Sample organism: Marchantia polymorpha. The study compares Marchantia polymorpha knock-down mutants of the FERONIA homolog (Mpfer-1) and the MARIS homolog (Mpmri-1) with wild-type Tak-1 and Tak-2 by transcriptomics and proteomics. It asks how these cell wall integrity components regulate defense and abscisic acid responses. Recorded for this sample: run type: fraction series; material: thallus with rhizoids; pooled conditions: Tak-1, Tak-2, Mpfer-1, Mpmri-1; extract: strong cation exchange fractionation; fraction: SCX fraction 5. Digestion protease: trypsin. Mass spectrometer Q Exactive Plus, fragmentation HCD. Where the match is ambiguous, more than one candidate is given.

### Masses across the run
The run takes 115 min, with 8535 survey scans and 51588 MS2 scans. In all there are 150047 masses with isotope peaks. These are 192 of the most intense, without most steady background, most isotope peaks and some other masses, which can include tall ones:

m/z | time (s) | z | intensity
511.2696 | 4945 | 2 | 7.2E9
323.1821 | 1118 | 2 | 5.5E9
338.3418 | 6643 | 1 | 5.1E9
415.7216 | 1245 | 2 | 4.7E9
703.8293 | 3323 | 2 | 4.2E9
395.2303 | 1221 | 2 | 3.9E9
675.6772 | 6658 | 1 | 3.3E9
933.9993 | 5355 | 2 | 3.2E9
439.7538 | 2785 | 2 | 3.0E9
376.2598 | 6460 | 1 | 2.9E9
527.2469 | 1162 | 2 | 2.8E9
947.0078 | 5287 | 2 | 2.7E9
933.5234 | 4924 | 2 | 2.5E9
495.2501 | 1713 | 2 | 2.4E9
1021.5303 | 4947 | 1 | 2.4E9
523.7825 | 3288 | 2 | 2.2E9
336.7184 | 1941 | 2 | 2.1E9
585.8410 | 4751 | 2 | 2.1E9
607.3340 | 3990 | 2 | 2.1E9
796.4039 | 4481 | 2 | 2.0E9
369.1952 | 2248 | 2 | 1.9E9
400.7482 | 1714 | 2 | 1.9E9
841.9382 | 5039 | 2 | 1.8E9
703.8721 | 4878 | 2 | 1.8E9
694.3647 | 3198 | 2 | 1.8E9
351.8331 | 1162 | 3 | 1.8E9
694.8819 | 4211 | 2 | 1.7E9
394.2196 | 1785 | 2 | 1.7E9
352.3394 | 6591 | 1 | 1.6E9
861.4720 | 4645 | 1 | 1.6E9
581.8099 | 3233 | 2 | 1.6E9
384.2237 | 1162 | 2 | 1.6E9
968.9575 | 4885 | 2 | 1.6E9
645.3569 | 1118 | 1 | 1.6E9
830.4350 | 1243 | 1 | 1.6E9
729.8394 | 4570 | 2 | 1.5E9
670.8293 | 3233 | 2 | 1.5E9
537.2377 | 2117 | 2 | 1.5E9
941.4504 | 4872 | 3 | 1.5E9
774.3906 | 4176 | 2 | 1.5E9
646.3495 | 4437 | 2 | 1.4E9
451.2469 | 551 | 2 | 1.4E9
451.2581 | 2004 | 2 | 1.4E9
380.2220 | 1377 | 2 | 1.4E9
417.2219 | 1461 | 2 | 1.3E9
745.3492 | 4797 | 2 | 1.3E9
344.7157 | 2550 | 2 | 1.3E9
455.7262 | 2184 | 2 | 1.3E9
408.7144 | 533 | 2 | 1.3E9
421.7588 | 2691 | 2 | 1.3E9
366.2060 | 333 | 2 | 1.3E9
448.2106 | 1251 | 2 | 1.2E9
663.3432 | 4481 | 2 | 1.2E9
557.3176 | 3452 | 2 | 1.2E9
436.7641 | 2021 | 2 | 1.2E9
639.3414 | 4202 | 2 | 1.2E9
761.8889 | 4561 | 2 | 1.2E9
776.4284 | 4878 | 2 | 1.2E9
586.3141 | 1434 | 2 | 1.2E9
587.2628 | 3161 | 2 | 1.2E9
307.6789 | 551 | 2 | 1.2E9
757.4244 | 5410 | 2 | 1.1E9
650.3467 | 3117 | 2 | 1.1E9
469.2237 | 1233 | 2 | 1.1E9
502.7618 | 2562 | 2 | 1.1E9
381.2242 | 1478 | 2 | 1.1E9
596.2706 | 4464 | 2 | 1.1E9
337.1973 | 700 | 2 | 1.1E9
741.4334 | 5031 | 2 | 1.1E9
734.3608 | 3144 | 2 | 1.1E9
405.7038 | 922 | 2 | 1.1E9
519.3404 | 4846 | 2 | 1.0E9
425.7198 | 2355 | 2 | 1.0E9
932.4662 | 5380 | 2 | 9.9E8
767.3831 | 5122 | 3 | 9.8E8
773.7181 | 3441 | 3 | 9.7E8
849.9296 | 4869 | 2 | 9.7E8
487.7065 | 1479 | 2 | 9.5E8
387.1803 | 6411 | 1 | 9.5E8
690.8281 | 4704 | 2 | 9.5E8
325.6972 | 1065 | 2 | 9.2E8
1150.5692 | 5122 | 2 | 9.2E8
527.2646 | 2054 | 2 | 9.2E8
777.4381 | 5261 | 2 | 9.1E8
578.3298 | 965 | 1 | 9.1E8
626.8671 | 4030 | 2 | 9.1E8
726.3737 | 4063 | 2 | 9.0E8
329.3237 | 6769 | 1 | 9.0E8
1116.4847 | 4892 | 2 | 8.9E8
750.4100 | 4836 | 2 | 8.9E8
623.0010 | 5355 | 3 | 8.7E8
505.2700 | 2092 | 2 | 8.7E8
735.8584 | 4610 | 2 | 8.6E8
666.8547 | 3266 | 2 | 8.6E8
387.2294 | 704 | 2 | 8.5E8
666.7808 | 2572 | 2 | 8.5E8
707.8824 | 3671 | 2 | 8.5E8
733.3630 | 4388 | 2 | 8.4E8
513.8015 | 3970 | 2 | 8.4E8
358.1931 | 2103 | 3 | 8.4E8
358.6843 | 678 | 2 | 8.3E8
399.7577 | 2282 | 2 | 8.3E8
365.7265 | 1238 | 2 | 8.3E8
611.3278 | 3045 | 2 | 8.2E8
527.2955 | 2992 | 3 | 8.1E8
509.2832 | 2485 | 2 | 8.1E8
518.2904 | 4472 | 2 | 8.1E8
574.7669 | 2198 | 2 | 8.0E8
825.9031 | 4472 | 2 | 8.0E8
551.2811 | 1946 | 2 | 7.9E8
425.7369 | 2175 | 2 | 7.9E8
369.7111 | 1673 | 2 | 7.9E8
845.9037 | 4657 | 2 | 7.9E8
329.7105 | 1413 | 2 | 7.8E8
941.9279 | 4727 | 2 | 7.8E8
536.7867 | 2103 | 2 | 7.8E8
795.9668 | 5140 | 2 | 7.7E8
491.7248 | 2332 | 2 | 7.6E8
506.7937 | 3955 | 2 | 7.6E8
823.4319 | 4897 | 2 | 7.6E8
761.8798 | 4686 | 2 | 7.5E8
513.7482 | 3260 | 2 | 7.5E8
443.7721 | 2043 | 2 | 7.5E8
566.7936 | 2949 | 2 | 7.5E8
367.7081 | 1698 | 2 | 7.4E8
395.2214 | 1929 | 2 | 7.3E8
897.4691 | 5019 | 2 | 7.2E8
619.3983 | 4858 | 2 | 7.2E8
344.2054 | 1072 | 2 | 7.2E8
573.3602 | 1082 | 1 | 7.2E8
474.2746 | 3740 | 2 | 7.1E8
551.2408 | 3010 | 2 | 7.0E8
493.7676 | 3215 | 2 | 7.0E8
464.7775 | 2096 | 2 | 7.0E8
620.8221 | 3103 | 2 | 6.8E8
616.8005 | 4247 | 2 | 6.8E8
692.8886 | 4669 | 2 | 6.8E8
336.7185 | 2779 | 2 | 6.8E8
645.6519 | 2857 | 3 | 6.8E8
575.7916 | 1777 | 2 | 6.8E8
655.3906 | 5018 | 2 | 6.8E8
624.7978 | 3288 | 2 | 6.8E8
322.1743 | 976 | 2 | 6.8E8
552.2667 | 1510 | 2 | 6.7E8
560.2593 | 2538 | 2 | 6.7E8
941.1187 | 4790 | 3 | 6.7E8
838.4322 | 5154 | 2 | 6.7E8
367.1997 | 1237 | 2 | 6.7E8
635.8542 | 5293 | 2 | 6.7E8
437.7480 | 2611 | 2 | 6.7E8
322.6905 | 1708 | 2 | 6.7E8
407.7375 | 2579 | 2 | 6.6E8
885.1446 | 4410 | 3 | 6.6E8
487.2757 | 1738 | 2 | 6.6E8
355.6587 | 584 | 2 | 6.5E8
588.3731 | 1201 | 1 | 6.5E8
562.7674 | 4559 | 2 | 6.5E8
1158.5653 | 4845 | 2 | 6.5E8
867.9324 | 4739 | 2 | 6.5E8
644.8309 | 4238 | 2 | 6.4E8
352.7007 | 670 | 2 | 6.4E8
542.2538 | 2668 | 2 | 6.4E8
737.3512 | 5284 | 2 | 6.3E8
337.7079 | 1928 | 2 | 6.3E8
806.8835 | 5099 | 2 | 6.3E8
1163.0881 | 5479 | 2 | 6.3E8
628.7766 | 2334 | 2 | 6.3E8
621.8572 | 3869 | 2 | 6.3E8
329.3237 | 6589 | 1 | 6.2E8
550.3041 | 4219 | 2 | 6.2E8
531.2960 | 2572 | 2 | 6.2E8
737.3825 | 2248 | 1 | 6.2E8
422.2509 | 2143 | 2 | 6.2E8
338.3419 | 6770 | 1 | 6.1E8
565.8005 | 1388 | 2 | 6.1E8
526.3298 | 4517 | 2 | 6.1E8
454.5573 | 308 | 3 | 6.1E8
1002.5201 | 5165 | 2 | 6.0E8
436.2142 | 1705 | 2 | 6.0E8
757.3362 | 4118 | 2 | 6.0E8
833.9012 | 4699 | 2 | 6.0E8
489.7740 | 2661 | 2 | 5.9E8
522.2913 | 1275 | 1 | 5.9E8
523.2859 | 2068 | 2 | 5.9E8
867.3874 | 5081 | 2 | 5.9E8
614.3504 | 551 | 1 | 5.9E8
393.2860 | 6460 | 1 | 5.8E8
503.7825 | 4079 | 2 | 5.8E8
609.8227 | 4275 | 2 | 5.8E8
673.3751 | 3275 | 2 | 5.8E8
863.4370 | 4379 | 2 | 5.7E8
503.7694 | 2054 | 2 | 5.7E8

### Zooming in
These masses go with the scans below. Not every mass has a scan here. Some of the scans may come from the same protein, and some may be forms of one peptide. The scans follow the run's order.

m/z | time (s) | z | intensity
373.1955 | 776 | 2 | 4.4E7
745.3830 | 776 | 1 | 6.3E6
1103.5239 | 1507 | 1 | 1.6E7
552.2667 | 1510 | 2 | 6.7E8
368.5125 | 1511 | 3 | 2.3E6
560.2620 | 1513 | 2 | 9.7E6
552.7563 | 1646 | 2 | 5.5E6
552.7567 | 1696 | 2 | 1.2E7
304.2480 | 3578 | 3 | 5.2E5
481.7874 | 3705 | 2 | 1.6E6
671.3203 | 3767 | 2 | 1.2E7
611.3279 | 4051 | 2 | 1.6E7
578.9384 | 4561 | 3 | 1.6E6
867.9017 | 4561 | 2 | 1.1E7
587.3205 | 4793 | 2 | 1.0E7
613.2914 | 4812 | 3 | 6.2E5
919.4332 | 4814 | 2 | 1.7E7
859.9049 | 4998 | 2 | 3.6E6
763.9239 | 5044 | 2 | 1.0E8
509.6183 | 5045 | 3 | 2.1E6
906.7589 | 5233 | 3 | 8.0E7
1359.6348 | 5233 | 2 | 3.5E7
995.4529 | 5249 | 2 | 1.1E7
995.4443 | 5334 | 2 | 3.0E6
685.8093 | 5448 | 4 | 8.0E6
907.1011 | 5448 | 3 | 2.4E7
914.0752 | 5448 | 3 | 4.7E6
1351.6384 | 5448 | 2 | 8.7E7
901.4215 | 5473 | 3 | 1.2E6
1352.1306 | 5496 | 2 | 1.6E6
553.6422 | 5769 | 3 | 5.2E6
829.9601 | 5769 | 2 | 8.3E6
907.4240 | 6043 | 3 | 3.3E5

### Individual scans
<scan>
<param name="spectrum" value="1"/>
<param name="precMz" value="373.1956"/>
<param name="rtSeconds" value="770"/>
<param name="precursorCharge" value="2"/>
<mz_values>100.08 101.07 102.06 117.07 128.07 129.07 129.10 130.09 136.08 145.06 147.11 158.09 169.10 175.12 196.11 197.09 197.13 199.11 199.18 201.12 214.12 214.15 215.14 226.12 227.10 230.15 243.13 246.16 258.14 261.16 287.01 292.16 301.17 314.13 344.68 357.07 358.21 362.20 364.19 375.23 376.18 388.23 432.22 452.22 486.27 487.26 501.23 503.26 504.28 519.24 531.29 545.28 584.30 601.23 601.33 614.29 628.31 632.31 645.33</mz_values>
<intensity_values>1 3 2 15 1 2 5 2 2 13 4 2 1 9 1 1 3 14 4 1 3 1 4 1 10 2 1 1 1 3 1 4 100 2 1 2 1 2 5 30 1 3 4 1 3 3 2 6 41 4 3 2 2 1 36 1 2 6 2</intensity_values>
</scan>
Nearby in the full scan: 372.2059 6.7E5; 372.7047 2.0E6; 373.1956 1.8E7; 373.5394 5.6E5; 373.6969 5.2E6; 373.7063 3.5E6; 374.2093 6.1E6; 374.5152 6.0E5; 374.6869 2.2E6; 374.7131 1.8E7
Annotated peaks:
imm E	102.06
a2	117.07
b2	145.06
y1-NH3	158.09
y1	175.12
internal PE-CO	199.11
internal SI	201.12
a3	214.12
internal PE	227.10
y5-H2O²⁺	292.16
y5²⁺	301.17
internal SPE	314.13
y6²⁺	344.68
y3-NH3	358.21
p-H2O²⁺	364.19
y3	375.23
y4-H2O	486.27
y4	504.28
y5-NH3	584.30
y5	601.33
Hits:
1. GSPESIR	0.90
From: Catalase (AXG93_3415s1390, A0A176WER9)

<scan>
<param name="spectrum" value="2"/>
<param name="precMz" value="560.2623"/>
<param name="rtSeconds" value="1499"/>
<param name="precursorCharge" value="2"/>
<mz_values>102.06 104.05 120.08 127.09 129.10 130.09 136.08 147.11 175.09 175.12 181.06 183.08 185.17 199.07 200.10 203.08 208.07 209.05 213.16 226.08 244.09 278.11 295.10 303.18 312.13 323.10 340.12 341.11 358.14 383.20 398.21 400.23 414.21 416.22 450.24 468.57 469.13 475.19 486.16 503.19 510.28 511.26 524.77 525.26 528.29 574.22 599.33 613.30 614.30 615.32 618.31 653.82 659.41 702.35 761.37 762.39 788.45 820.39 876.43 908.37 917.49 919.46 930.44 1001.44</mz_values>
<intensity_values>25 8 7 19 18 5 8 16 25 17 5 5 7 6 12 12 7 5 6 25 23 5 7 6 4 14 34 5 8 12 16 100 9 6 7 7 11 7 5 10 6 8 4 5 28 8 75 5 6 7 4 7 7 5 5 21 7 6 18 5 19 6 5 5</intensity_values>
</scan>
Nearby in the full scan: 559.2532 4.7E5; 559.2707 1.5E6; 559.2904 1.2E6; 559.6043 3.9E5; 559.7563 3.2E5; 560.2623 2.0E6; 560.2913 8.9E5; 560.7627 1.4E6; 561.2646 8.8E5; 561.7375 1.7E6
Annotated peaks: -
Hits: unassigned

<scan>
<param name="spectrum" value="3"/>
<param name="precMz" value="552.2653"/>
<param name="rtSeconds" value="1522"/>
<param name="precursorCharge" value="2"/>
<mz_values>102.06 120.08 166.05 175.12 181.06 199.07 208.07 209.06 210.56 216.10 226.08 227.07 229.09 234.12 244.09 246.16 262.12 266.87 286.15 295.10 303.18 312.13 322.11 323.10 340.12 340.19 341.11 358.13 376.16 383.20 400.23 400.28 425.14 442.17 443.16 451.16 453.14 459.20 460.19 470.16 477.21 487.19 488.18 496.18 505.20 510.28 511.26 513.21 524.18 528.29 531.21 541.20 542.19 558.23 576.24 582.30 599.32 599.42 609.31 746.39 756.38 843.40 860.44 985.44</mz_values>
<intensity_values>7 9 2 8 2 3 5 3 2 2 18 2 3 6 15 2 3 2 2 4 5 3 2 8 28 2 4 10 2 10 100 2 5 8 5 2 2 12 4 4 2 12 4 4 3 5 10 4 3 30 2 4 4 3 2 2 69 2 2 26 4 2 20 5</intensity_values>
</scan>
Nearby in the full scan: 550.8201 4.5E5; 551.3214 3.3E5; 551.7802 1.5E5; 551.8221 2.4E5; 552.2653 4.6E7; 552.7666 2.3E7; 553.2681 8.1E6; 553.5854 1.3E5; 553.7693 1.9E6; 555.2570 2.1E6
Annotated peaks:
a1	102.06
imm F	120.08
y1	175.12
a2	216.10
b2-H2O	226.08
b2-NH3	227.07
internal NN	229.09
internal NF-CO	234.12
b2	244.09
y2	246.16
internal NF	262.12
y3-NH3	286.15
y3	303.18
b3-H2O	340.12
b3-NH3	341.11
b3	358.13
internal NNF	376.16
y4-NH3	383.20
y4	400.23
a4	477.21
b4-H2O	487.19
b4-NH3	488.18
b4	505.20
y5-NH3	511.26
y5	528.29
b5-H2O	558.23
b5	576.24
y6-NH3	582.30
y6	599.32
y7	746.39
y8	860.44
Hits:
1. ENNFAQPGAR	0.99
From: Catalase (AXG93_3415s1390, A0A176WER9)

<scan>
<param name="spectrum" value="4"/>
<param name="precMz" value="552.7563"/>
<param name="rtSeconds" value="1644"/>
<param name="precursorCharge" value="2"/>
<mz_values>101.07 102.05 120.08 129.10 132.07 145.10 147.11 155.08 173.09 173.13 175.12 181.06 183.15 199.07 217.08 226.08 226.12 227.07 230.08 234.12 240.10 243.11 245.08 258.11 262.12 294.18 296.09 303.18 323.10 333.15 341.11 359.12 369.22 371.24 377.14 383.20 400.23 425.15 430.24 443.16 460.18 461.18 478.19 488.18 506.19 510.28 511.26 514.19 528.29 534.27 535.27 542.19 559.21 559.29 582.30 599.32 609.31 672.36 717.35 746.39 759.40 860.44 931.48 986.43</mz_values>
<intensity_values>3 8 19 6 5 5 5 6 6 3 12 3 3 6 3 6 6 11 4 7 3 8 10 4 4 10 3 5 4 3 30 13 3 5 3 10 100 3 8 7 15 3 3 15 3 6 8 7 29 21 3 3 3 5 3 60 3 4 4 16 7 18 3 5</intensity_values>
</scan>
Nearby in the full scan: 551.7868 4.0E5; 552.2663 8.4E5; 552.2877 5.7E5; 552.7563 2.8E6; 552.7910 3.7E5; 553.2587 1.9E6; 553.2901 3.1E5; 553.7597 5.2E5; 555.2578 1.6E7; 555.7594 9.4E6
Relative to scan 3, this peptide measures about 0.98 Da heavier. Shared peaks include that scan's y1, y3, y4, y5, y6, y7 and y8. Shifted by that mass: scan 3's b2 to 245.08, b3 to 359.12, b4 to 506.19.
Annotated peaks:
imm Q	101.07
a1	102.05
imm F	120.08
internal PG	155.08
y1	175.12
a2	217.08
internal QP	226.12
b2-H2O	227.07
internal N(deam)N	230.08
internal NF-CO	234.12
b2	245.08
internal NF	262.12
y3	303.18
internal NFA	333.15
b3-H2O	341.11
b3	359.12
internal N(deam)NF	377.14
y4-NH3	383.20
y4	400.23
a4	478.19
b4-H2O	488.18
b4	506.19
y5-NH3	511.26
y5	528.29
b5-H2O	559.21
y6-NH3	582.30
y6	599.32
y7	746.39
y8	860.44
Hits:
1. EN(deam)NFAQPGAR	0.95
From: Catalase (AXG93_3415s1390, A0A176WER9)

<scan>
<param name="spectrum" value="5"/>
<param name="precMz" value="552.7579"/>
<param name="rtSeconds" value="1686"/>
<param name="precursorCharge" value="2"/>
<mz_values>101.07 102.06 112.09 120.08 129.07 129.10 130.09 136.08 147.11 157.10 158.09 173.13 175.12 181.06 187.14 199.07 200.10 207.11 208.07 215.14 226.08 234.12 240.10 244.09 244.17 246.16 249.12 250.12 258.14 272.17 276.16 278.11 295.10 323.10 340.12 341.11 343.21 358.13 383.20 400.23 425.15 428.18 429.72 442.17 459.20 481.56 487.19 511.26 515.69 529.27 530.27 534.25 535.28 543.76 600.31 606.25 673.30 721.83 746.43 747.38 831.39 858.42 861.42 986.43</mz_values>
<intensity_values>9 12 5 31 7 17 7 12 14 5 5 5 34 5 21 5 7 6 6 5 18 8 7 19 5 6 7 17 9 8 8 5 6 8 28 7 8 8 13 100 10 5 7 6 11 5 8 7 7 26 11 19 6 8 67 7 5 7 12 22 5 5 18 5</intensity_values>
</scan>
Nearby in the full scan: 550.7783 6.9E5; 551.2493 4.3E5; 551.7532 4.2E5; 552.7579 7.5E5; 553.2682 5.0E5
Relative to scan 3, the neutral mass is about 0.99 Da heavier. Recurring here: scan 3's b2, b3, y1, y2 and y4. Shifted by that mass: that scan's y5 to 529.27, y6 to 600.31, y7 to 747.38, y8 to 861.42.
Annotated peaks:
internal GA-CO	101.07
a1	102.06
imm R-NH3	112.09
imm F	120.08
internal GA	129.07
y1-NH3	158.09
y1	175.12
b2-H2O	226.08
b2	244.09
y2	246.16
b3-H2O	340.12
b3-NH3	341.11
b3	358.13
y4-NH3	383.20
y4	400.23
y5	529.27
y6	600.31
y7	747.38
y8	861.42
Hits:
1. ENNFAQ(deam)PGAR	0.99
From: Catalase (AXG93_3415s1390, A0A176WER9)

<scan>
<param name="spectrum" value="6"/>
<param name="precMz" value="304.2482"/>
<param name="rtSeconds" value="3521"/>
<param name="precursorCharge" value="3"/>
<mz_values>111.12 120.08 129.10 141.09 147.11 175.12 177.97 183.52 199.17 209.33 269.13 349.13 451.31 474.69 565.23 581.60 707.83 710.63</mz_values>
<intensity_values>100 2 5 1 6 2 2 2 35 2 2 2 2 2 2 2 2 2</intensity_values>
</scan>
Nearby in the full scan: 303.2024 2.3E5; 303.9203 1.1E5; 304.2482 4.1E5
Annotated peaks: -
Hits: no peptide assigned

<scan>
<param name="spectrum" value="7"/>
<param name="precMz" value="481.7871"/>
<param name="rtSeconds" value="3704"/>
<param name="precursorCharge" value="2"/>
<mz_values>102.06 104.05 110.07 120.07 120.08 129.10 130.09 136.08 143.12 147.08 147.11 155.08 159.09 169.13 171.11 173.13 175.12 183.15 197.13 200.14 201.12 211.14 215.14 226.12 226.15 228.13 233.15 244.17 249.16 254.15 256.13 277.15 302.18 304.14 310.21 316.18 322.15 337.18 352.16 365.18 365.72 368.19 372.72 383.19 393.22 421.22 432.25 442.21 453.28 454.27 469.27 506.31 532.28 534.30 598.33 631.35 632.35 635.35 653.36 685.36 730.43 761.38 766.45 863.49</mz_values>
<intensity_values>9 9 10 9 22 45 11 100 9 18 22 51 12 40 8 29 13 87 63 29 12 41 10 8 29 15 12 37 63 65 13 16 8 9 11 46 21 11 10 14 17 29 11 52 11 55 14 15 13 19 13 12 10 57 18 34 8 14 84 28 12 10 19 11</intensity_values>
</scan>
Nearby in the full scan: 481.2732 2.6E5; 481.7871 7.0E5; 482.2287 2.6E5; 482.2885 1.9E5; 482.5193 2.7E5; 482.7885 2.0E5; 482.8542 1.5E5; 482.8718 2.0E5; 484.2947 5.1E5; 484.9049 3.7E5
Annotated peaks:
y1-H2O	102.06
imm H	110.07
y1	120.07
a2	169.13
b2	197.13
y2-H2O	215.14
y2	233.15
internal PSH-H2O	304.14
b3	310.21
b6²⁺	316.18
internal PSH	322.15
b7²⁺	365.72
internal PSHV	421.22
y8²⁺	432.25
y4	469.27
internal PIPSH	532.28
internal PSHVL	534.30
b6	631.35
y6-H2O	635.35
y6	653.36
b7	730.43
y7	766.45
y8	863.49
Hits:
1. VPIPSHVLT	0.99
From: Catalase (AXG93_3415s1390, A0A176WER9)

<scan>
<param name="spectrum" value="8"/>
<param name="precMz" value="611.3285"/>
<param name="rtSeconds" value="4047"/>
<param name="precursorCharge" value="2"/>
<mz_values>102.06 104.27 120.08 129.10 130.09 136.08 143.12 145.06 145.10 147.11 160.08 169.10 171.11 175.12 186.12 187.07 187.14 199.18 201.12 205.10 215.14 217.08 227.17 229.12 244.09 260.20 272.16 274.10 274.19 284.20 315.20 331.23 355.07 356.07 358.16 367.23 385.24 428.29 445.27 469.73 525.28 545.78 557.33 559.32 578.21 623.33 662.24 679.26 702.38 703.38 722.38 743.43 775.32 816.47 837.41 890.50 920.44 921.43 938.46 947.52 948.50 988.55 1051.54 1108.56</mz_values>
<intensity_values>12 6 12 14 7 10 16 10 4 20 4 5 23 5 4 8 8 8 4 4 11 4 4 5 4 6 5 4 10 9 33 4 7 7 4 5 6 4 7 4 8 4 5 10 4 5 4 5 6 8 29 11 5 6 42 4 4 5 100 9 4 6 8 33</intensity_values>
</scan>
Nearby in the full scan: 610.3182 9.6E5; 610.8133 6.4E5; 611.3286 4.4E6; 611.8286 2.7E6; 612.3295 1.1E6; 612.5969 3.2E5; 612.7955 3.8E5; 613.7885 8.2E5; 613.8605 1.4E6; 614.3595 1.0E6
Annotated peaks:
y1-H2O	129.10
y1-NH3	130.09
imm Y	136.08
a2	143.12
y1	147.11
b2	171.11
internal IT-CO	187.14
internal IT	215.14
internal TD	217.08
y2	260.20
internal GIT	272.16
b3	284.20
y3	331.23
b4-H2O	367.23
b4	385.24
y4	445.27
y8²⁺	469.73
y10-H2O²⁺	545.78
y5	559.32
y6	722.38
y7	837.41
y8-H2O	920.44
y8-NH3	921.43
y8	938.46
y9	1051.54
y10	1108.56
Hits:
1. LGITDYNNALK	0.99
From: D-ribulose kinase (Mp_5g23840, A0AAF6BLL5)

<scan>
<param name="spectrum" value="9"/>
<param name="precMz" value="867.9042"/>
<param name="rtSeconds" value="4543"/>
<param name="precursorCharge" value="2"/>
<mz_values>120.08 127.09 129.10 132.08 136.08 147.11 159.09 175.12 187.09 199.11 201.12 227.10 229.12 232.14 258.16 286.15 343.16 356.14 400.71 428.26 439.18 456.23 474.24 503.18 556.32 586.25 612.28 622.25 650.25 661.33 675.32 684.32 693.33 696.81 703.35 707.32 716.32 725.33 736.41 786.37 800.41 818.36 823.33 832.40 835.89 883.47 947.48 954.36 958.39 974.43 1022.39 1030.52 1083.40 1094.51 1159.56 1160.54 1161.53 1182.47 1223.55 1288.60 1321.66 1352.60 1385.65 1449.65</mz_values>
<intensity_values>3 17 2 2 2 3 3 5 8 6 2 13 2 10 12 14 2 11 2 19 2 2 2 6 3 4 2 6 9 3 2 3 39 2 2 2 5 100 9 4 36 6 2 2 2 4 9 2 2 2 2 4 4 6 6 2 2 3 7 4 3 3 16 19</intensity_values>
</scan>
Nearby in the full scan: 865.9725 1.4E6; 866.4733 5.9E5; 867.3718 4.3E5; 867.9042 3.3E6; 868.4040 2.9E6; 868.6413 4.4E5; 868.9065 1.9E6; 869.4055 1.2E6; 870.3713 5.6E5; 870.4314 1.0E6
Annotated peaks:
imm F	120.08
imm W	159.09
y1	175.12
internal PE-CO	199.11
internal PE	227.10
y2	232.14
a2	258.16
b2	286.15
internal PEE	356.14
y7²⁺	400.71
y4	428.26
y8²⁺	474.24
internal PEEM(ox)	503.18
y5	556.32
y10²⁺	612.28
internal PEEM(ox)F	650.25
y12-CH4SO²⁺	693.33
y6	703.35
y12-H2O²⁺	716.32
y12²⁺	725.33
y7-CH4SO	736.41
y13-CH4SO²⁺	786.37
y7	800.41
y13²⁺	818.36
y8-CH4SO	883.47
y8	947.48
y9-CH4SO	1030.52
y9	1094.51
y10-CH4SO	1159.56
y10	1223.55
y11-CH4SO	1288.60
y11	1352.60
y12-CH4SO	1385.65
y12	1449.65
Hits:
1. VWPEEM(ox)FPM(ox)QPVGR	0.99
From: Catalase (AXG93_3415s1390, A0A176WER9)

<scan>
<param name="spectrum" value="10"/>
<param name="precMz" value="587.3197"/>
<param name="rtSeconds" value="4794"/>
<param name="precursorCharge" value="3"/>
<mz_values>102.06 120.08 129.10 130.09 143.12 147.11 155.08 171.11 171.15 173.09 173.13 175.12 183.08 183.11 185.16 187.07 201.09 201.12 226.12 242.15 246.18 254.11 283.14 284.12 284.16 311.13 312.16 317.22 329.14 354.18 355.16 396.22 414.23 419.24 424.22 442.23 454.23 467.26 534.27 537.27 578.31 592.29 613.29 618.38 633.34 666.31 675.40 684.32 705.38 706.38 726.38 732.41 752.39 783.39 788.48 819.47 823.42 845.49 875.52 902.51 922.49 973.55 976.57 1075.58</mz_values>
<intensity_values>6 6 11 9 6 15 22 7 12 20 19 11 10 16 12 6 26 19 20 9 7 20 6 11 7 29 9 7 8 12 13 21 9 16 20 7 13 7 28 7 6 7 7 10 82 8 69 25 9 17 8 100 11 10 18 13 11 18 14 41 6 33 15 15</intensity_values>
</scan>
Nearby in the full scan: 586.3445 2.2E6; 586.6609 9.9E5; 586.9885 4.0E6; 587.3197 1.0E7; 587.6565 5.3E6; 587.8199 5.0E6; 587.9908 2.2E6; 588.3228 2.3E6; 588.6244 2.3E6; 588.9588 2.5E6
Annotated peaks:
imm E	102.06
y1-H2O	129.10
y1-NH3	130.09
y1	147.11
a2	173.13
b2-H2O	183.11
b2	201.12
y2	246.18
internal EPG	284.12
b3-H2O	312.16
y3	317.22
internal PGEAV	454.23
b6	613.29
y6	618.38
b7-H2O	666.31
y7	675.40
b7	684.32
b8	783.39
y8	788.48
y9	875.52
y10	976.57
Hits:
1. VTEPGEAVTSLGSTLAVK at M+1	0.99
From: D-ribulose kinase (Mp_5g23840, A0AAF6BLL5)

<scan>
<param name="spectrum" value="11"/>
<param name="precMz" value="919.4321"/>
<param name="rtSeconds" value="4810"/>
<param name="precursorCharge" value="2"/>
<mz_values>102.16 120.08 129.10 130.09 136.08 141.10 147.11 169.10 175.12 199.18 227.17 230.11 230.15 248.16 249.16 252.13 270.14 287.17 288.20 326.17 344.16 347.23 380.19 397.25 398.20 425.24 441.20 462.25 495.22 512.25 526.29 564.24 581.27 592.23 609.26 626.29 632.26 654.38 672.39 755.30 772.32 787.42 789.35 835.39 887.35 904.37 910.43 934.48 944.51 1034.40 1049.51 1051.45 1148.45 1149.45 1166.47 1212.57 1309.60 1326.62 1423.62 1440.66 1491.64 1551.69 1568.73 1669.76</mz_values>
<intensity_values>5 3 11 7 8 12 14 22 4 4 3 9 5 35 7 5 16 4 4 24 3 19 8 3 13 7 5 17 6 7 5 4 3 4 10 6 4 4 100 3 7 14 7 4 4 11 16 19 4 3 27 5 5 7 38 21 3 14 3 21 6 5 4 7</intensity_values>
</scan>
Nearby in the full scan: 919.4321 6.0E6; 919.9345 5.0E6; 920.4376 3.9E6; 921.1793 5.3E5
Annotated peaks:
imm F	120.08
y1-H2O	129.10
y1-NH3	130.09
imm Y	136.08
a2	141.10
y1	147.11
b2	169.10
internal TQ	230.11
y2-H2O	230.15
y2	248.16
b3-H2O	252.13
b3	270.14
internal DPL	326.17
internal TQN	344.16
y3	347.23
b4-H2O	380.19
b4	398.20
internal PLDV	425.24
internal DPLD	441.20
y4	462.25
b5-NH3	495.22
b5	512.25
internal PLDVT	526.29
b6-NH3	609.26
b6	626.29
y6-H2O	654.38
y6	672.39
b7-NH3	772.32
y7	787.42
b7	789.35
y14²⁺	835.39
b8-NH3	887.35
b8	904.37
p-H2O²⁺	910.43
y8	934.48
y9	1049.51
b9	1051.45
b10-H2O	1148.45
b10-NH3	1149.45
b10	1166.47
y10	1212.57
y11	1326.62
y12	1440.66
b13	1491.64
y13-NH3	1551.69
y14	1669.76
Hits:
1. PATQNNYDFDPLDVTK	0.99
From: Catalase (AXG93_3415s1390, A0A176WER9)

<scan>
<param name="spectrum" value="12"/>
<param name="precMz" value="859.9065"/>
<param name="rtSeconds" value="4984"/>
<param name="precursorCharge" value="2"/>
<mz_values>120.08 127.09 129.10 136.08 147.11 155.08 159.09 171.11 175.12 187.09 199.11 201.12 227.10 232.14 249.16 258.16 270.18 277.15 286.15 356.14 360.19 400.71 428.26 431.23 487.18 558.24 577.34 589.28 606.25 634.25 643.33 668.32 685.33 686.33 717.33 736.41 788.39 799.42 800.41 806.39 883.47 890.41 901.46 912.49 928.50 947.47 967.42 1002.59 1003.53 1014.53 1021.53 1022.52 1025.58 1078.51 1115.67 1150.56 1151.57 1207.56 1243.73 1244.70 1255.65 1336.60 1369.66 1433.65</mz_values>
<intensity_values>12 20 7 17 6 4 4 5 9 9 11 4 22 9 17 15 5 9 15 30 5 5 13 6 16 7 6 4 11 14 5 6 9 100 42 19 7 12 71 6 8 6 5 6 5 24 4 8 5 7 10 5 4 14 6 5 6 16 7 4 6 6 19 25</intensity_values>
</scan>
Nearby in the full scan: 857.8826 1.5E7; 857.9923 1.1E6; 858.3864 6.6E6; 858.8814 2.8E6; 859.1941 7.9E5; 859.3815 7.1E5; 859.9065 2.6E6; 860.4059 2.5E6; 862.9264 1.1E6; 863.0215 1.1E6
Relative to scan 9, the neutral mass is about 16.00 Da lighter. The peaks in common include that scan's b2, y1, y2, y4, y7, y7²⁺ and y8. Shifted by that mass, divided by the ion's charge: scan 9's y9 to 1078.51, y10 to 1207.56, y11 to 1336.60, y12 to 1433.65, y12²⁺ to 717.33.
Annotated peaks:
imm F	120.08
imm W	159.09
y1	175.12
internal PE-CO	199.11
internal PE	227.10
y2	232.14
a2	258.16
b2	286.15
internal PEE	356.14
y7²⁺	400.71
y4	428.26
internal PEEM	487.18
internal PEEMF	634.25
y12-CH4SO²⁺	685.33
y6-NH3	686.33
y12²⁺	717.33
y7-CH4SO	736.41
y7	800.41
y8	947.47
y9	1078.51
y10	1207.56
y11	1336.60
y12-CH4SO	1369.66
y12	1433.65
Hits:
1. VWPEEMFPM(ox)QPVGR	0.99
From: Catalase (AXG93_3415s1390, A0A176WER9)

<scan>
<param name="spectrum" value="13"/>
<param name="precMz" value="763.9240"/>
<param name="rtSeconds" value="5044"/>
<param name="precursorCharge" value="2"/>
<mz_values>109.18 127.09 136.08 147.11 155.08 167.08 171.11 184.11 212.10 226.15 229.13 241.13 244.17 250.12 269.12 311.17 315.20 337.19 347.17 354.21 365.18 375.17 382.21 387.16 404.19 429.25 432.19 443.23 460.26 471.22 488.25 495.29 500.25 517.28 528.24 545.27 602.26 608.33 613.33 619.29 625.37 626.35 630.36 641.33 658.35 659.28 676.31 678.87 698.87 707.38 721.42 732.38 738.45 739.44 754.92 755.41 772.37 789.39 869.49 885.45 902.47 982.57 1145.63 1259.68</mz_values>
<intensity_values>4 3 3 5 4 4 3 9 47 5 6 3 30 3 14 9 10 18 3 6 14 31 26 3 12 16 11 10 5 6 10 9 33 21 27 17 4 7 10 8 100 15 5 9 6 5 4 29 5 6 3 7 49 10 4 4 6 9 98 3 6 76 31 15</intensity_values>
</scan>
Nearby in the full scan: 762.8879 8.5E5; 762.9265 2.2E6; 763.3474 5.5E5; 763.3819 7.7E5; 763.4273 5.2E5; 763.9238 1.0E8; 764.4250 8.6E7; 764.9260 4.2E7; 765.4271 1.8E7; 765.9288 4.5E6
Annotated peaks:
internal GP-CO	127.09
imm Y	136.08
y1	147.11
internal GP	155.08
b2	171.11
internal PN-CO	184.11
internal PN	212.10
y2-H2O	226.15
y2	244.17
internal GPN	269.12
internal PVN	311.17
y3	315.20
a4	354.21
b4-NH3	365.18
internal PNY	375.17
b4	382.21
y4	429.25
internal GPNY	432.19
internal PNYL	488.25
a5	517.28
b5-NH3	528.24
b5	545.27
y6-NH3	608.33
internal PNYLM	619.29
y6	625.37
a6	630.36
b6-NH3	641.33
b6	658.35
y12²⁺	678.87
y13-NH3²⁺	698.87
y13²⁺	707.38
y7-NH3	721.42
internal PNYLML	732.38
y7	738.45
p-H2O²⁺	754.92
p-NH3²⁺	755.41
b7-NH3	772.37
b7	789.39
y8	869.49
b8-NH3	885.45
b8	902.47
y9	982.57
y10	1145.63
y11	1259.68
Hits:
1. LGPNYLMLPVNAPK	0.99
From: Catalase (AXG93_3415s1390, A0A176WER9)

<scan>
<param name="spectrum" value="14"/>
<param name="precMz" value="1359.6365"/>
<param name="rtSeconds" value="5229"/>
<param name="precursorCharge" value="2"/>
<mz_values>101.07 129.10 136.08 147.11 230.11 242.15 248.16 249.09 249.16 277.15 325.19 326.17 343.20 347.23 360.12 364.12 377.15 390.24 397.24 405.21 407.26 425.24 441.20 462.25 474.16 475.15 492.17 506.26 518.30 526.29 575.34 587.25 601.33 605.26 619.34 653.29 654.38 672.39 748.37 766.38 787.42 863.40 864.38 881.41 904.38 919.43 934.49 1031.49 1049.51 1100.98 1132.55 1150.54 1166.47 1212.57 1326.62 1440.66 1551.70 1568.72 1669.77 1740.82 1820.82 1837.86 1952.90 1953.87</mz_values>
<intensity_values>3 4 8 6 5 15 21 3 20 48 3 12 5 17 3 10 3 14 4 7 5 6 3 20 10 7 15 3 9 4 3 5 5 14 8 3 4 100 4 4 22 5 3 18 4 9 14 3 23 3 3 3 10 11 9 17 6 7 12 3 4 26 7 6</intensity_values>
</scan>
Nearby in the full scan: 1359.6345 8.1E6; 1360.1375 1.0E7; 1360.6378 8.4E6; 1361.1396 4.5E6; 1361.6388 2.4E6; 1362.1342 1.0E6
Compared with scan 11, the neutral mass is about 880.41 Da heavier. Shared peaks include scan 11's y3, y4, y6, y7, y8, y10, y11 and y12. Shifted by that mass: that scan's b3 to 1150.54 (b10 here).
Annotated peaks:
imm Q	101.07
y1-H2O	129.10
imm Y	136.08
y1	147.11
internal QT	230.11
internal IQ	242.15
y2	248.16
internal TM(ox)	249.09
a2	249.16
b2	277.15
internal IQT-H2O	325.19
internal DPL	326.17
internal IQT	343.20
y3	347.23
internal M(ox)DP	360.12
internal TM(ox)D	364.12
internal QTM(ox)	377.15
b3	390.24
internal YIQ	405.21
internal PLDV	425.24
internal DPLD	441.20
y4	462.25
internal QTM(ox)D	492.17
b4	518.30
internal PLDVT	526.29
y5	575.34
b5-H2O	601.33
b5	619.34
y6-H2O	654.38
y6	672.39
b6-H2O	748.37
b6	766.38
y7	787.42
b7-H2O	863.40
b7-NH3	864.38
b7	881.41
y16²⁺	919.43
y8	934.49
b9-H2O	1031.49
y19²⁺	1100.98
b10	1150.54
y10	1212.57
y11	1326.62
y12	1440.66
y13-NH3	1551.70
y13	1568.72
y15	1740.82
y16-NH3	1820.82
y16	1837.86
y17	1952.90
Hits:
1. LYIQTM(ox)DPATQNNYDFDPLDVTK	0.99
From: Catalase (AXG93_3415s1390, A0A176WER9)

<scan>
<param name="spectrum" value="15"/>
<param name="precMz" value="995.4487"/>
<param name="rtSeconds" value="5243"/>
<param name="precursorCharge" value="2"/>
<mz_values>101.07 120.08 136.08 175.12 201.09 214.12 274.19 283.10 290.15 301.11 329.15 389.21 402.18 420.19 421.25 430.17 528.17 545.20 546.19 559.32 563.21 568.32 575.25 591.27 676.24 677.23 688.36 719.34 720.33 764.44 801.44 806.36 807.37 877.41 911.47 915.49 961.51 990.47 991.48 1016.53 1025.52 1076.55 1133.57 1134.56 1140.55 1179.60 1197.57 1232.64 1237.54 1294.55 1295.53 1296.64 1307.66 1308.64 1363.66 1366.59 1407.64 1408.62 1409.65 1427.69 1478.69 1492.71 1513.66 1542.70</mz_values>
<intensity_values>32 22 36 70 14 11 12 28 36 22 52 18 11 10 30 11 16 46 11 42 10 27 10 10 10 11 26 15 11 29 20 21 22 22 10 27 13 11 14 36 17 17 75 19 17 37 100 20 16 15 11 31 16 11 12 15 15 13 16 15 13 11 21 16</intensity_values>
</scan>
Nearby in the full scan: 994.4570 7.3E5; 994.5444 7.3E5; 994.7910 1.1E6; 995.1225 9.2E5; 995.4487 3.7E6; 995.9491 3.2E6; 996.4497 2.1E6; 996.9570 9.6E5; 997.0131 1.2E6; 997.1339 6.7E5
Annotated peaks:
imm F	120.08
y1	175.12
y2	274.19
b3-H2O	283.10
b3	301.11
y3	421.25
b4-H2O	430.17
b5-H2O	545.20
b5-NH3	546.19
b5	563.21
y4	568.32
b6-H2O	676.24
b6-NH3	677.23
y6	764.44
y8	1025.52
y9-CH4SO	1076.55
y10-CH4SO	1133.57
y9	1140.55
y10	1197.57
y11-CH4SO	1232.64
y11	1296.64
y12	1427.69
y13	1542.70
Hits:
1. EGNFDMVGN(deam)NM(ox)PVFFVR	0.95
From: Catalase (AXG93_3415s1390, A0A176WER9)

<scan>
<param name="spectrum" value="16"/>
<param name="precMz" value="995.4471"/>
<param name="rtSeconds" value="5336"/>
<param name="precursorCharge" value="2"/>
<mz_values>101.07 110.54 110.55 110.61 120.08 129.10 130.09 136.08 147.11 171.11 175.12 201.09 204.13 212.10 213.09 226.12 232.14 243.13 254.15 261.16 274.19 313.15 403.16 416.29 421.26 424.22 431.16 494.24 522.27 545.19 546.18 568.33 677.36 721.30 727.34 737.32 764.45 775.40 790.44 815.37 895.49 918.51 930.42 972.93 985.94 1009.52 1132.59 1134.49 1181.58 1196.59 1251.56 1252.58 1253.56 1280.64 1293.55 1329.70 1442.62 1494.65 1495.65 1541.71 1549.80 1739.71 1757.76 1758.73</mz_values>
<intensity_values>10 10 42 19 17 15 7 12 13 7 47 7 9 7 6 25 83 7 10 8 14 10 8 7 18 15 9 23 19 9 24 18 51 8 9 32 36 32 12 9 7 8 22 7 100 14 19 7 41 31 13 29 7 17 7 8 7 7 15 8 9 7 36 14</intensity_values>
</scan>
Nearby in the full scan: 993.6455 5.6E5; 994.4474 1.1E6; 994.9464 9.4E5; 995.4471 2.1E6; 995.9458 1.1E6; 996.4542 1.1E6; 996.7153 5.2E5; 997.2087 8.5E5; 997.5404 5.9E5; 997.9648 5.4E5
Same precursor as scan 15, but 2 min later. A modification may sit on another residue here, which would move the fragments between the two sites. The peaks in common include that scan's y1, y2, y3, y4 and y6.
Annotated peaks:
imm F	120.08
y1	175.12
y2	274.19
y3	421.26
b4-NH3	431.16
b5-H2O	545.19
b5-NH3	546.18
y4	568.33
y6	764.45
y7	895.49
y8	1009.52
y10	1181.58
y11	1280.64
Hits:
1. EGNFDM(ox)VGN(deam)NMPVFFVR	0.95
From: Catalase (AXG93_3415s1390, A0A176WER9)

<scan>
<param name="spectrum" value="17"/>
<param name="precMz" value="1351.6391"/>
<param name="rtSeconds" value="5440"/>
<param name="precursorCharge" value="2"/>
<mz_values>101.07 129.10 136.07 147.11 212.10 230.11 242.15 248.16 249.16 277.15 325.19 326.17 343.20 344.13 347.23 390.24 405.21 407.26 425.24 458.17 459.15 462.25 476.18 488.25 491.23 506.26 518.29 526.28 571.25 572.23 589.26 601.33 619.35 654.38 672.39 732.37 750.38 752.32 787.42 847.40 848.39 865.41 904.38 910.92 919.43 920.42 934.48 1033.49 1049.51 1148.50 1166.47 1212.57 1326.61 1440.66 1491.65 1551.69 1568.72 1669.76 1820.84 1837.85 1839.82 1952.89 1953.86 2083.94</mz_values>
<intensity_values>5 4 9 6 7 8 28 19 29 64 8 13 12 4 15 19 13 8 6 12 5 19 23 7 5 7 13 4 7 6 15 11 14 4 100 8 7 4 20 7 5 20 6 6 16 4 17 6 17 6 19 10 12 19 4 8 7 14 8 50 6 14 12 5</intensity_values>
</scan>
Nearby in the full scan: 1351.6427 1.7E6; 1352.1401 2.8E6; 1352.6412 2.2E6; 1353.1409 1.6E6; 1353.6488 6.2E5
Relative to scan 14, the neutral mass is about 15.99 Da lighter. Shared peaks include that scan's y8, y10, y11, y12, y13, y16, y16²⁺ and y17. Shifted by that mass: scan 14's b6 to 750.38, b7 to 865.41.
Annotated peaks:
imm Q	101.07
y1-H2O	129.10
imm Y	136.07
y1	147.11
internal QT-H2O	212.10
internal QT	230.11
internal IQ	242.15
y2	248.16
a2	249.16
b2	277.15
internal IQT-H2O	325.19
internal DPL	326.17
internal IQT	343.20
internal MDP	344.13
y3	347.23
b3	390.24
internal YIQ	405.21
internal PLDV	425.24
y4	462.25
internal QTMD	476.18
internal YIQT	506.26
b4	518.29
internal PLDVT	526.28
b5-H2O	601.33
y6-H2O	654.38
y6	672.39
b6-H2O	732.37
b6	750.38
y7	787.42
b7-H2O	847.40
b7	865.41
y16-NH3²⁺	910.92
y16²⁺	919.43
y8	934.48
y9	1049.51
y20-NH3²⁺	1148.50
y10	1212.57
y11	1326.61
y12	1440.66
y13-NH3	1551.69
y13	1568.72
y14	1669.76
y16-NH3	1820.84
y16	1837.85
y17	1952.89
Hits:
1. LYIQTMDPATQNNYDFDPLDVTK	0.99
From: Catalase (AXG93_3415s1390, A0A176WER9)

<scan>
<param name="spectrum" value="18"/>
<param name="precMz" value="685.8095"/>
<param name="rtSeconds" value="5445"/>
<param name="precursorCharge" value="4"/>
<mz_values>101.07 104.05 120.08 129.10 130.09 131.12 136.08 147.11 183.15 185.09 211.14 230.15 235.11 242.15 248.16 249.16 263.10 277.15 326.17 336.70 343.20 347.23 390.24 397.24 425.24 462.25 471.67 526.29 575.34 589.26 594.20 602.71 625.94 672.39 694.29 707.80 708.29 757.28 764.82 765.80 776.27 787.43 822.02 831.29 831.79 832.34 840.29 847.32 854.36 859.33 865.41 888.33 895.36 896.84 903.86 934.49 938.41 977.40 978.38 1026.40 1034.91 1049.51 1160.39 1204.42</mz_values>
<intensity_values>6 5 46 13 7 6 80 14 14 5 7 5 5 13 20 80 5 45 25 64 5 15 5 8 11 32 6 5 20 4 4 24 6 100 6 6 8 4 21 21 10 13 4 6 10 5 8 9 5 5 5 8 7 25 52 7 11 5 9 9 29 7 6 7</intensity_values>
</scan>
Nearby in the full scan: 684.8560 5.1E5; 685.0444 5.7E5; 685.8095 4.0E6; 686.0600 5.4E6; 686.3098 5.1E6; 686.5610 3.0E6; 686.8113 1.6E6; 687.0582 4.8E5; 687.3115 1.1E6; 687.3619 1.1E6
Annotated peaks: -
Hits: unassigned

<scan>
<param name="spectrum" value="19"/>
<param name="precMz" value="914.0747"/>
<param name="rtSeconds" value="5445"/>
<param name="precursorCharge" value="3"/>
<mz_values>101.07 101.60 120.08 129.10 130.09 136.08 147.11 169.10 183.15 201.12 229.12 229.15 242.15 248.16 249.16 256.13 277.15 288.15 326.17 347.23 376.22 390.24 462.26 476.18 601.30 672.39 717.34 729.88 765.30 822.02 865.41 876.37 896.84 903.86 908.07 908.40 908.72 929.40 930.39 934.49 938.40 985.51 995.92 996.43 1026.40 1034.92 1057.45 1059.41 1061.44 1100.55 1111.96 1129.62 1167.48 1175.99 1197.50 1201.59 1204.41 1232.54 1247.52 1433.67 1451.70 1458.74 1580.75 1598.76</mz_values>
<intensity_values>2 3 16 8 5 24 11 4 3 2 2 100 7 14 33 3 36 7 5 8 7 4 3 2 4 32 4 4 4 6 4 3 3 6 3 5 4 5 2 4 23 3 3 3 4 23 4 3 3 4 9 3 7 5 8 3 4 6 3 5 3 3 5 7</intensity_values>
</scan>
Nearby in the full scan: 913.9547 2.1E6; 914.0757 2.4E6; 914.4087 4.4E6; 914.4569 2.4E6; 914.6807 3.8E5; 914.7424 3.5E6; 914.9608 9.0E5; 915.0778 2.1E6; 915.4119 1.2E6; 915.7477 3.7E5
Annotated peaks: -
Hits: not identified

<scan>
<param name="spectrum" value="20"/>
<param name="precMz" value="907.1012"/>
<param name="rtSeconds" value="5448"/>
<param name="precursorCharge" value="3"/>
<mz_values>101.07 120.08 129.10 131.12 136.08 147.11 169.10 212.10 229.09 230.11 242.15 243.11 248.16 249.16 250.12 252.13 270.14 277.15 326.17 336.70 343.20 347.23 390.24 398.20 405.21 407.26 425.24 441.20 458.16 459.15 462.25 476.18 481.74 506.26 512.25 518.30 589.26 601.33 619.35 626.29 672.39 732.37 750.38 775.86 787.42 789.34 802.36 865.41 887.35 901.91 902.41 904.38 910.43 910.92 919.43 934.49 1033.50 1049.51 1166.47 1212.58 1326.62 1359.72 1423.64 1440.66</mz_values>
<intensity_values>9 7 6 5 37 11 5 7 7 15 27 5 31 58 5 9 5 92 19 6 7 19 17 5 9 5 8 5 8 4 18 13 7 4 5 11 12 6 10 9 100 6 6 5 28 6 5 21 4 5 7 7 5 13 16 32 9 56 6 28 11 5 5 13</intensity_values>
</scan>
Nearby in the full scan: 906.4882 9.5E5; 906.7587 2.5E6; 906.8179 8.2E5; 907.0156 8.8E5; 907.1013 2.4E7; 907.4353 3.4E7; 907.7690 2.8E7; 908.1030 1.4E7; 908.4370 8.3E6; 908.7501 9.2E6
Annotated peaks:
imm Q	101.07
imm F	120.08
y1-H2O	129.10
imm Y	136.08
y1	147.11
internal QT-H2O	212.10
internal NN	229.09
internal QT	230.11
internal IQ	242.15
internal QN	243.11
y2	248.16
a2	249.16
b2	277.15
internal DPL	326.17
y6²⁺	336.70
internal IQT	343.20
y3	347.23
b3	390.24
internal YIQ	405.21
internal PLDV	425.24
y4	462.25
internal QTMD	476.18
internal YIQT	506.26
b4	518.30
b5-H2O	601.33
y6	672.39
b6-H2O	732.37
b6	750.38
y13-H2O²⁺	775.86
y7	787.42
b7	865.41
y8	934.49
y10	1212.58
y11	1326.62
y12-NH3	1423.64
y12	1440.66
Hits:
1. LYIQTMDP(ox)ATQNNYDFDPLDVTK at M+1	0.65
2. LYIQTM(ox)DPATQNNYDFDPLDVTK at M+1	0.20
From: Catalase (AXG93_3415s1390, A0A176WER9)

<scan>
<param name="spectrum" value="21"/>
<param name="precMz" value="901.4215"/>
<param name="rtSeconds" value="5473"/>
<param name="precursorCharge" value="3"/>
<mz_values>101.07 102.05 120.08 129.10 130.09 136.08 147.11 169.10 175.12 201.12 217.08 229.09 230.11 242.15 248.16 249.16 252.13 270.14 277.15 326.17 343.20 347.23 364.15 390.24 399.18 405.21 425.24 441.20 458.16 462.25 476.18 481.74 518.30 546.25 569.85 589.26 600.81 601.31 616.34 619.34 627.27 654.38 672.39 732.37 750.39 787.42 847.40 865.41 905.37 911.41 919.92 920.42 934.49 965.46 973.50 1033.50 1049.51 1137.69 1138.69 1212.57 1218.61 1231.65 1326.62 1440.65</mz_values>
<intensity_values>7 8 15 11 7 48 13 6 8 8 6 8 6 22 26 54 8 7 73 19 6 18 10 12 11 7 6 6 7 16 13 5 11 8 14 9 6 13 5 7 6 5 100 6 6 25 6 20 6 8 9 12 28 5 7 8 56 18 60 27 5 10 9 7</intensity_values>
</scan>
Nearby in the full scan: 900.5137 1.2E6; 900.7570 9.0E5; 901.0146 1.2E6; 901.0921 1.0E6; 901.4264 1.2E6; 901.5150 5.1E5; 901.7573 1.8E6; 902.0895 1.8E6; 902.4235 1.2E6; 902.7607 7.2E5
The same neutral mass as scan 17, in a different charge state. The peaks in common include that scan's y4, y6, y7, y8, y9, y10, y11 and y12.
Annotated peaks:
imm Q	101.07
imm F	120.08
y1-H2O	129.10
y1-NH3	130.09
imm Y	136.08
y1	147.11
internal PA	169.10
internal VT	201.12
internal NN	229.09
internal QT	230.11
internal IQ	242.15
y2	248.16
a2	249.16
internal PAT-H2O	252.13
internal PAT	270.14
b2	277.15
internal DPL	326.17
internal IQT	343.20
y3	347.23
b3	390.24
internal YIQ	405.21
internal PLDV	425.24
internal DPLD	441.20
y4	462.25
internal QTMD	476.18
b4	518.30
b5	619.34
y6-H2O	654.38
y6	672.39
b6-H2O	732.37
b6	750.39
y7	787.42
b7-H2O	847.40
b7	865.41
y8	934.49
b9	1033.50
y9	1049.51
y10	1212.57
y11	1326.62
y12	1440.65
Hits:
1. LYIQTMDPATQNNYDFDPLDVTK	0.90
From: Catalase (AXG93_3415s1390, A0A176WER9)

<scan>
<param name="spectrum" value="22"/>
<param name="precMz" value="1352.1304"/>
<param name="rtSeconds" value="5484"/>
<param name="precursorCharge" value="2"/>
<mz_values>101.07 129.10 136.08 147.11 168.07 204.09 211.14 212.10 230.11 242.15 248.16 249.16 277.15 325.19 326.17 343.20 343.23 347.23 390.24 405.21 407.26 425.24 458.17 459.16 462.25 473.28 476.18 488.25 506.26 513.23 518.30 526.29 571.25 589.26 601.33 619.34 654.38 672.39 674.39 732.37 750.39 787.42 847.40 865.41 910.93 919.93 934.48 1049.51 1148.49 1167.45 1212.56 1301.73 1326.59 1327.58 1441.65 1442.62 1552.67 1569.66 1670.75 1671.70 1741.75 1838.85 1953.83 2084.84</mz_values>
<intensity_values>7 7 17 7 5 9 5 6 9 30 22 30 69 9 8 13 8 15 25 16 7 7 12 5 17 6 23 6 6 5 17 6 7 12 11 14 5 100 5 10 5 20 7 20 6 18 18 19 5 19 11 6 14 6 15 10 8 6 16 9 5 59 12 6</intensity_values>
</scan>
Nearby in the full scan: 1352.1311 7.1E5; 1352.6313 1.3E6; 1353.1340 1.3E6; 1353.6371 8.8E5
Compared with scan 17, this peptide measures about 0.98 Da heavier. Recurring here: scan 17's y2, y3, y4, y6, y7, y8, y9 and y10. Shifted by that mass, divided by the ion's charge: scan 17's y11 to 1327.58, y12 to 1441.65, y14 to 1670.75, y16 to 1838.85, y16²⁺ to 919.93.
Annotated peaks:
imm Q	101.07
y1-H2O	129.10
imm Y	136.08
y1	147.11
internal PL	211.14
internal QT-H2O	212.10
internal QT	230.11
internal IQ	242.15
y2	248.16
a2	249.16
b2	277.15
internal IQT-H2O	325.19
internal DPL	326.17
internal IQT	343.20
y3	347.23
b3	390.24
internal YIQ	405.21
internal PLDV	425.24
y4	462.25
internal QTMD	476.18
internal YIQT	506.26
b4	518.30
b5-H2O	601.33
b5	619.34
y6-H2O	654.38
y6	672.39
b6-H2O	732.37
b6	750.39
y7	787.42
b7-H2O	847.40
b7	865.41
y16-H2O²⁺	910.93
y16²⁺	919.93
y8	934.48
y9	1049.51
y20-H2O²⁺	1148.49
y10	1212.56
y11	1327.58
y12	1441.65
y13-NH3	1552.67
y14	1670.75
y16	1838.85
y17	1953.83
Hits:
1. LYIQTMDPATQNN(deam)YDFDPLDVTK	0.80
2. LYIQTMDPATQN(deam)NYDFDPLDVTK	0.15
From: Catalase (AXG93_3415s1390, A0A176WER9)

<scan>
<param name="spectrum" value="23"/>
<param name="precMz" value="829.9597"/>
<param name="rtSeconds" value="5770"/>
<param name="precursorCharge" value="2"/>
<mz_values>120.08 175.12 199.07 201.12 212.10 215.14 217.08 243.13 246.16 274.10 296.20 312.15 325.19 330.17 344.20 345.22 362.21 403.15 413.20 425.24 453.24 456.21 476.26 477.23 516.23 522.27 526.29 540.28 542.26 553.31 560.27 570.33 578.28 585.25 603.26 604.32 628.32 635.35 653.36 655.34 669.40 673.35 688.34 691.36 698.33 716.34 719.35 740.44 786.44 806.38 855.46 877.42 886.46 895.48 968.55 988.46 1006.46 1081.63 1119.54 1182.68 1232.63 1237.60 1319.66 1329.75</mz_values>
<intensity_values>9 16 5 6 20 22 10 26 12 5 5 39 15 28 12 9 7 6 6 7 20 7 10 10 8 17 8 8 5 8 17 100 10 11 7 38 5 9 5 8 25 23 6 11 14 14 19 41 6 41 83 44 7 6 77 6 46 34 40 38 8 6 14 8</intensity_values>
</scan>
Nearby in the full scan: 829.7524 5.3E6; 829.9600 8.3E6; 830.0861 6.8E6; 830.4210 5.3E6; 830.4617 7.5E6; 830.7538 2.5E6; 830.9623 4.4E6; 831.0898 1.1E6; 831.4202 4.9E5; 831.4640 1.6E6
Annotated peaks:
imm F	120.08
y1	175.12
b2-H2O	199.07
internal TL	215.14
b2	217.08
b3-H2O	312.15
b3	330.17
y7-NH3²⁺	362.21
y9-NH3²⁺	476.26
b4	477.23
y5-NH3	553.31
b5-H2O	560.27
y5	570.33
b5	578.28
y6	669.40
b6-H2O	673.35
b6	691.36
y7	740.44
b7-H2O	786.44
y8	855.46
y9	968.55
y10	1081.63
y11	1182.68
y12	1329.75
Hits:
1. DTLFTLIDAVPAQVR	0.99
From: D-ribulose kinase (Mp_5g23840, A0AAF6BLL5)
Probable second peptide in the scan: IESADSIPNLQSILEASDGAMVAR/3 at m/z 829.75, with b2 243.13, y2 246.16, y3 345.22, b5 516.23, b6 603.26, y6 604.32, b7 716.34, y7 719.35, y8 806.38, y9 877.42, y10 1006.46, y11 1119.54, y12 1232.63, y13 1319.66

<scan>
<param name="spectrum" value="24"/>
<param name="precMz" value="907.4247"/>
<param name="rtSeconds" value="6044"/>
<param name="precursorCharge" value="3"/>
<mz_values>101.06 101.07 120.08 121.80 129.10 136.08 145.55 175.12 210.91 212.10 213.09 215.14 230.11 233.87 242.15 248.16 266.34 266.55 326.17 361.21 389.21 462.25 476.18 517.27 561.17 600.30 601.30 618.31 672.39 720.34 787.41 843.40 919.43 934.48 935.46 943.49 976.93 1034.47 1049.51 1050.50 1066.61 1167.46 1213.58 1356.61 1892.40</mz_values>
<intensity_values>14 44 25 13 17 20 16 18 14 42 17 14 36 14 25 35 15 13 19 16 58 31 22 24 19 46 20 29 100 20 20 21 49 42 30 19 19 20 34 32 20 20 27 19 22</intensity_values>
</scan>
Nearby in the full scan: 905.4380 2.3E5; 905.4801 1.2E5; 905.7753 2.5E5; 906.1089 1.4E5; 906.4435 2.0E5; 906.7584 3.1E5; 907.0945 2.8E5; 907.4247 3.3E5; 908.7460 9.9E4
Annotated peaks:
imm Q	101.07
imm F	120.08
y1-H2O	129.10
imm Y	136.08
y2	248.16
internal DPL	326.17
y4	462.25
y6	672.39
y7	787.41
y16²⁺	919.43
y8	934.48
y17²⁺	976.93
b9	1049.51
Hits:
1. LYIQTM(ox)DPATQNNYDFDPLDVTK at M+2	0.85
From: Catalase (AXG93_3415s1390, A0A176WER9)

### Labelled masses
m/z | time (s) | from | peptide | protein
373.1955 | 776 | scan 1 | GSPESIR | Catalase (A0A176WER9)
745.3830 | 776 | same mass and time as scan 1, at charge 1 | GSPESIR | Catalase (A0A176WER9)
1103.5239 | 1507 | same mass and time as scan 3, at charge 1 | ENNFAQPGAR | Catalase (A0A176WER9)
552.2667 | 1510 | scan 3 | ENNFAQPGAR | Catalase (A0A176WER9)
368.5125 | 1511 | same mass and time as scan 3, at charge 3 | ENNFAQPGAR | Catalase (A0A176WER9)
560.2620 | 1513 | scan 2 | unlabelled | -
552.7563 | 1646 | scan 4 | EN(deam)NFAQPGAR | Catalase (A0A176WER9)
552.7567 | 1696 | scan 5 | ENNFAQ(deam)PGAR | Catalase (A0A176WER9)
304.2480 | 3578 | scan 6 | unlabelled | -
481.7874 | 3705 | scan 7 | VPIPSHVLT | Catalase (A0A176WER9)
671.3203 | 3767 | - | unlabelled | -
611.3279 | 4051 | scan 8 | LGITDYNNALK | D-ribulose kinase (A0AAF6BLL5)
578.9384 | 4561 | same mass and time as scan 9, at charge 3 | VWPEEM(ox)FPM(ox)QPVGR | Catalase (A0A176WER9)
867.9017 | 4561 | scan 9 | VWPEEM(ox)FPM(ox)QPVGR | Catalase (A0A176WER9)
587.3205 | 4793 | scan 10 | VTEPGEAVTSLGSTLAVK at M+1 | D-ribulose kinase (A0AAF6BLL5)
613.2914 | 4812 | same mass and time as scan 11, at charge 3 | PATQNNYDFDPLDVTK | Catalase (A0A176WER9)
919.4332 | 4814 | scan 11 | PATQNNYDFDPLDVTK | Catalase (A0A176WER9)
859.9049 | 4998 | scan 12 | VWPEEMFPM(ox)QPVGR | Catalase (A0A176WER9)
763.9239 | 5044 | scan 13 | LGPNYLMLPVNAPK | Catalase (A0A176WER9)
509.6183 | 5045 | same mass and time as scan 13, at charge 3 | LGPNYLMLPVNAPK | Catalase (A0A176WER9)
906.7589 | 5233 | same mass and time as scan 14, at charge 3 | LYIQTM(ox)DPATQNNYDFDPLDVTK | Catalase (A0A176WER9)
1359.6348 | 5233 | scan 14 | LYIQTM(ox)DPATQNNYDFDPLDVTK | Catalase (A0A176WER9)
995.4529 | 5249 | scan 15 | EGNFDMVGN(deam)NM(ox)PVFFVR | Catalase (A0A176WER9)
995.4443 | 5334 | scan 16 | EGNFDM(ox)VGN(deam)NMPVFFVR | Catalase (A0A176WER9)
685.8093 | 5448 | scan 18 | unlabelled | -
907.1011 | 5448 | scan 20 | LYIQTMDP(ox)ATQNNYDFDPLDVTK at M+1 (site uncertain) | Catalase (A0A176WER9)
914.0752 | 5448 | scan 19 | unlabelled | -
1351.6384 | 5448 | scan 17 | LYIQTMDPATQNNYDFDPLDVTK | Catalase (A0A176WER9)
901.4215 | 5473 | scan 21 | LYIQTMDPATQNNYDFDPLDVTK | Catalase (A0A176WER9)
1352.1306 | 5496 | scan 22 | LYIQTMDPATQNN(deam)YDFDPLDVTK (site uncertain) | Catalase (A0A176WER9)
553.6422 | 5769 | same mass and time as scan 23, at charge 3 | DTLFTLIDAVPAQVR | D-ribulose kinase (A0AAF6BLL5)
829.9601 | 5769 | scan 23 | DTLFTLIDAVPAQVR | D-ribulose kinase (A0AAF6BLL5)
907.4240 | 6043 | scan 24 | LYIQTM(ox)DPATQNNYDFDPLDVTK at M+2 | Catalase (A0A176WER9)

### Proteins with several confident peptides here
- Scans 1, 3, 4, 5, 7, 9, 11, 12, 13, 14, 15, 16, 17, 20, 21, 22 and 24: 8 peptides of Catalase (AXG93_3415s1390, A0A176WER9). These scans cover residues 176-182, 195-211, 334-370, 421-434, 471-479 and 490-499 of its 557 residues.
- Scans 8, 10 and 23: 3 peptides of D-ribulose kinase (Mp_5g23840, A0AAF6BLL5). These scans cover residues 136-150, 245-255 and 323-340 of its 522 residues.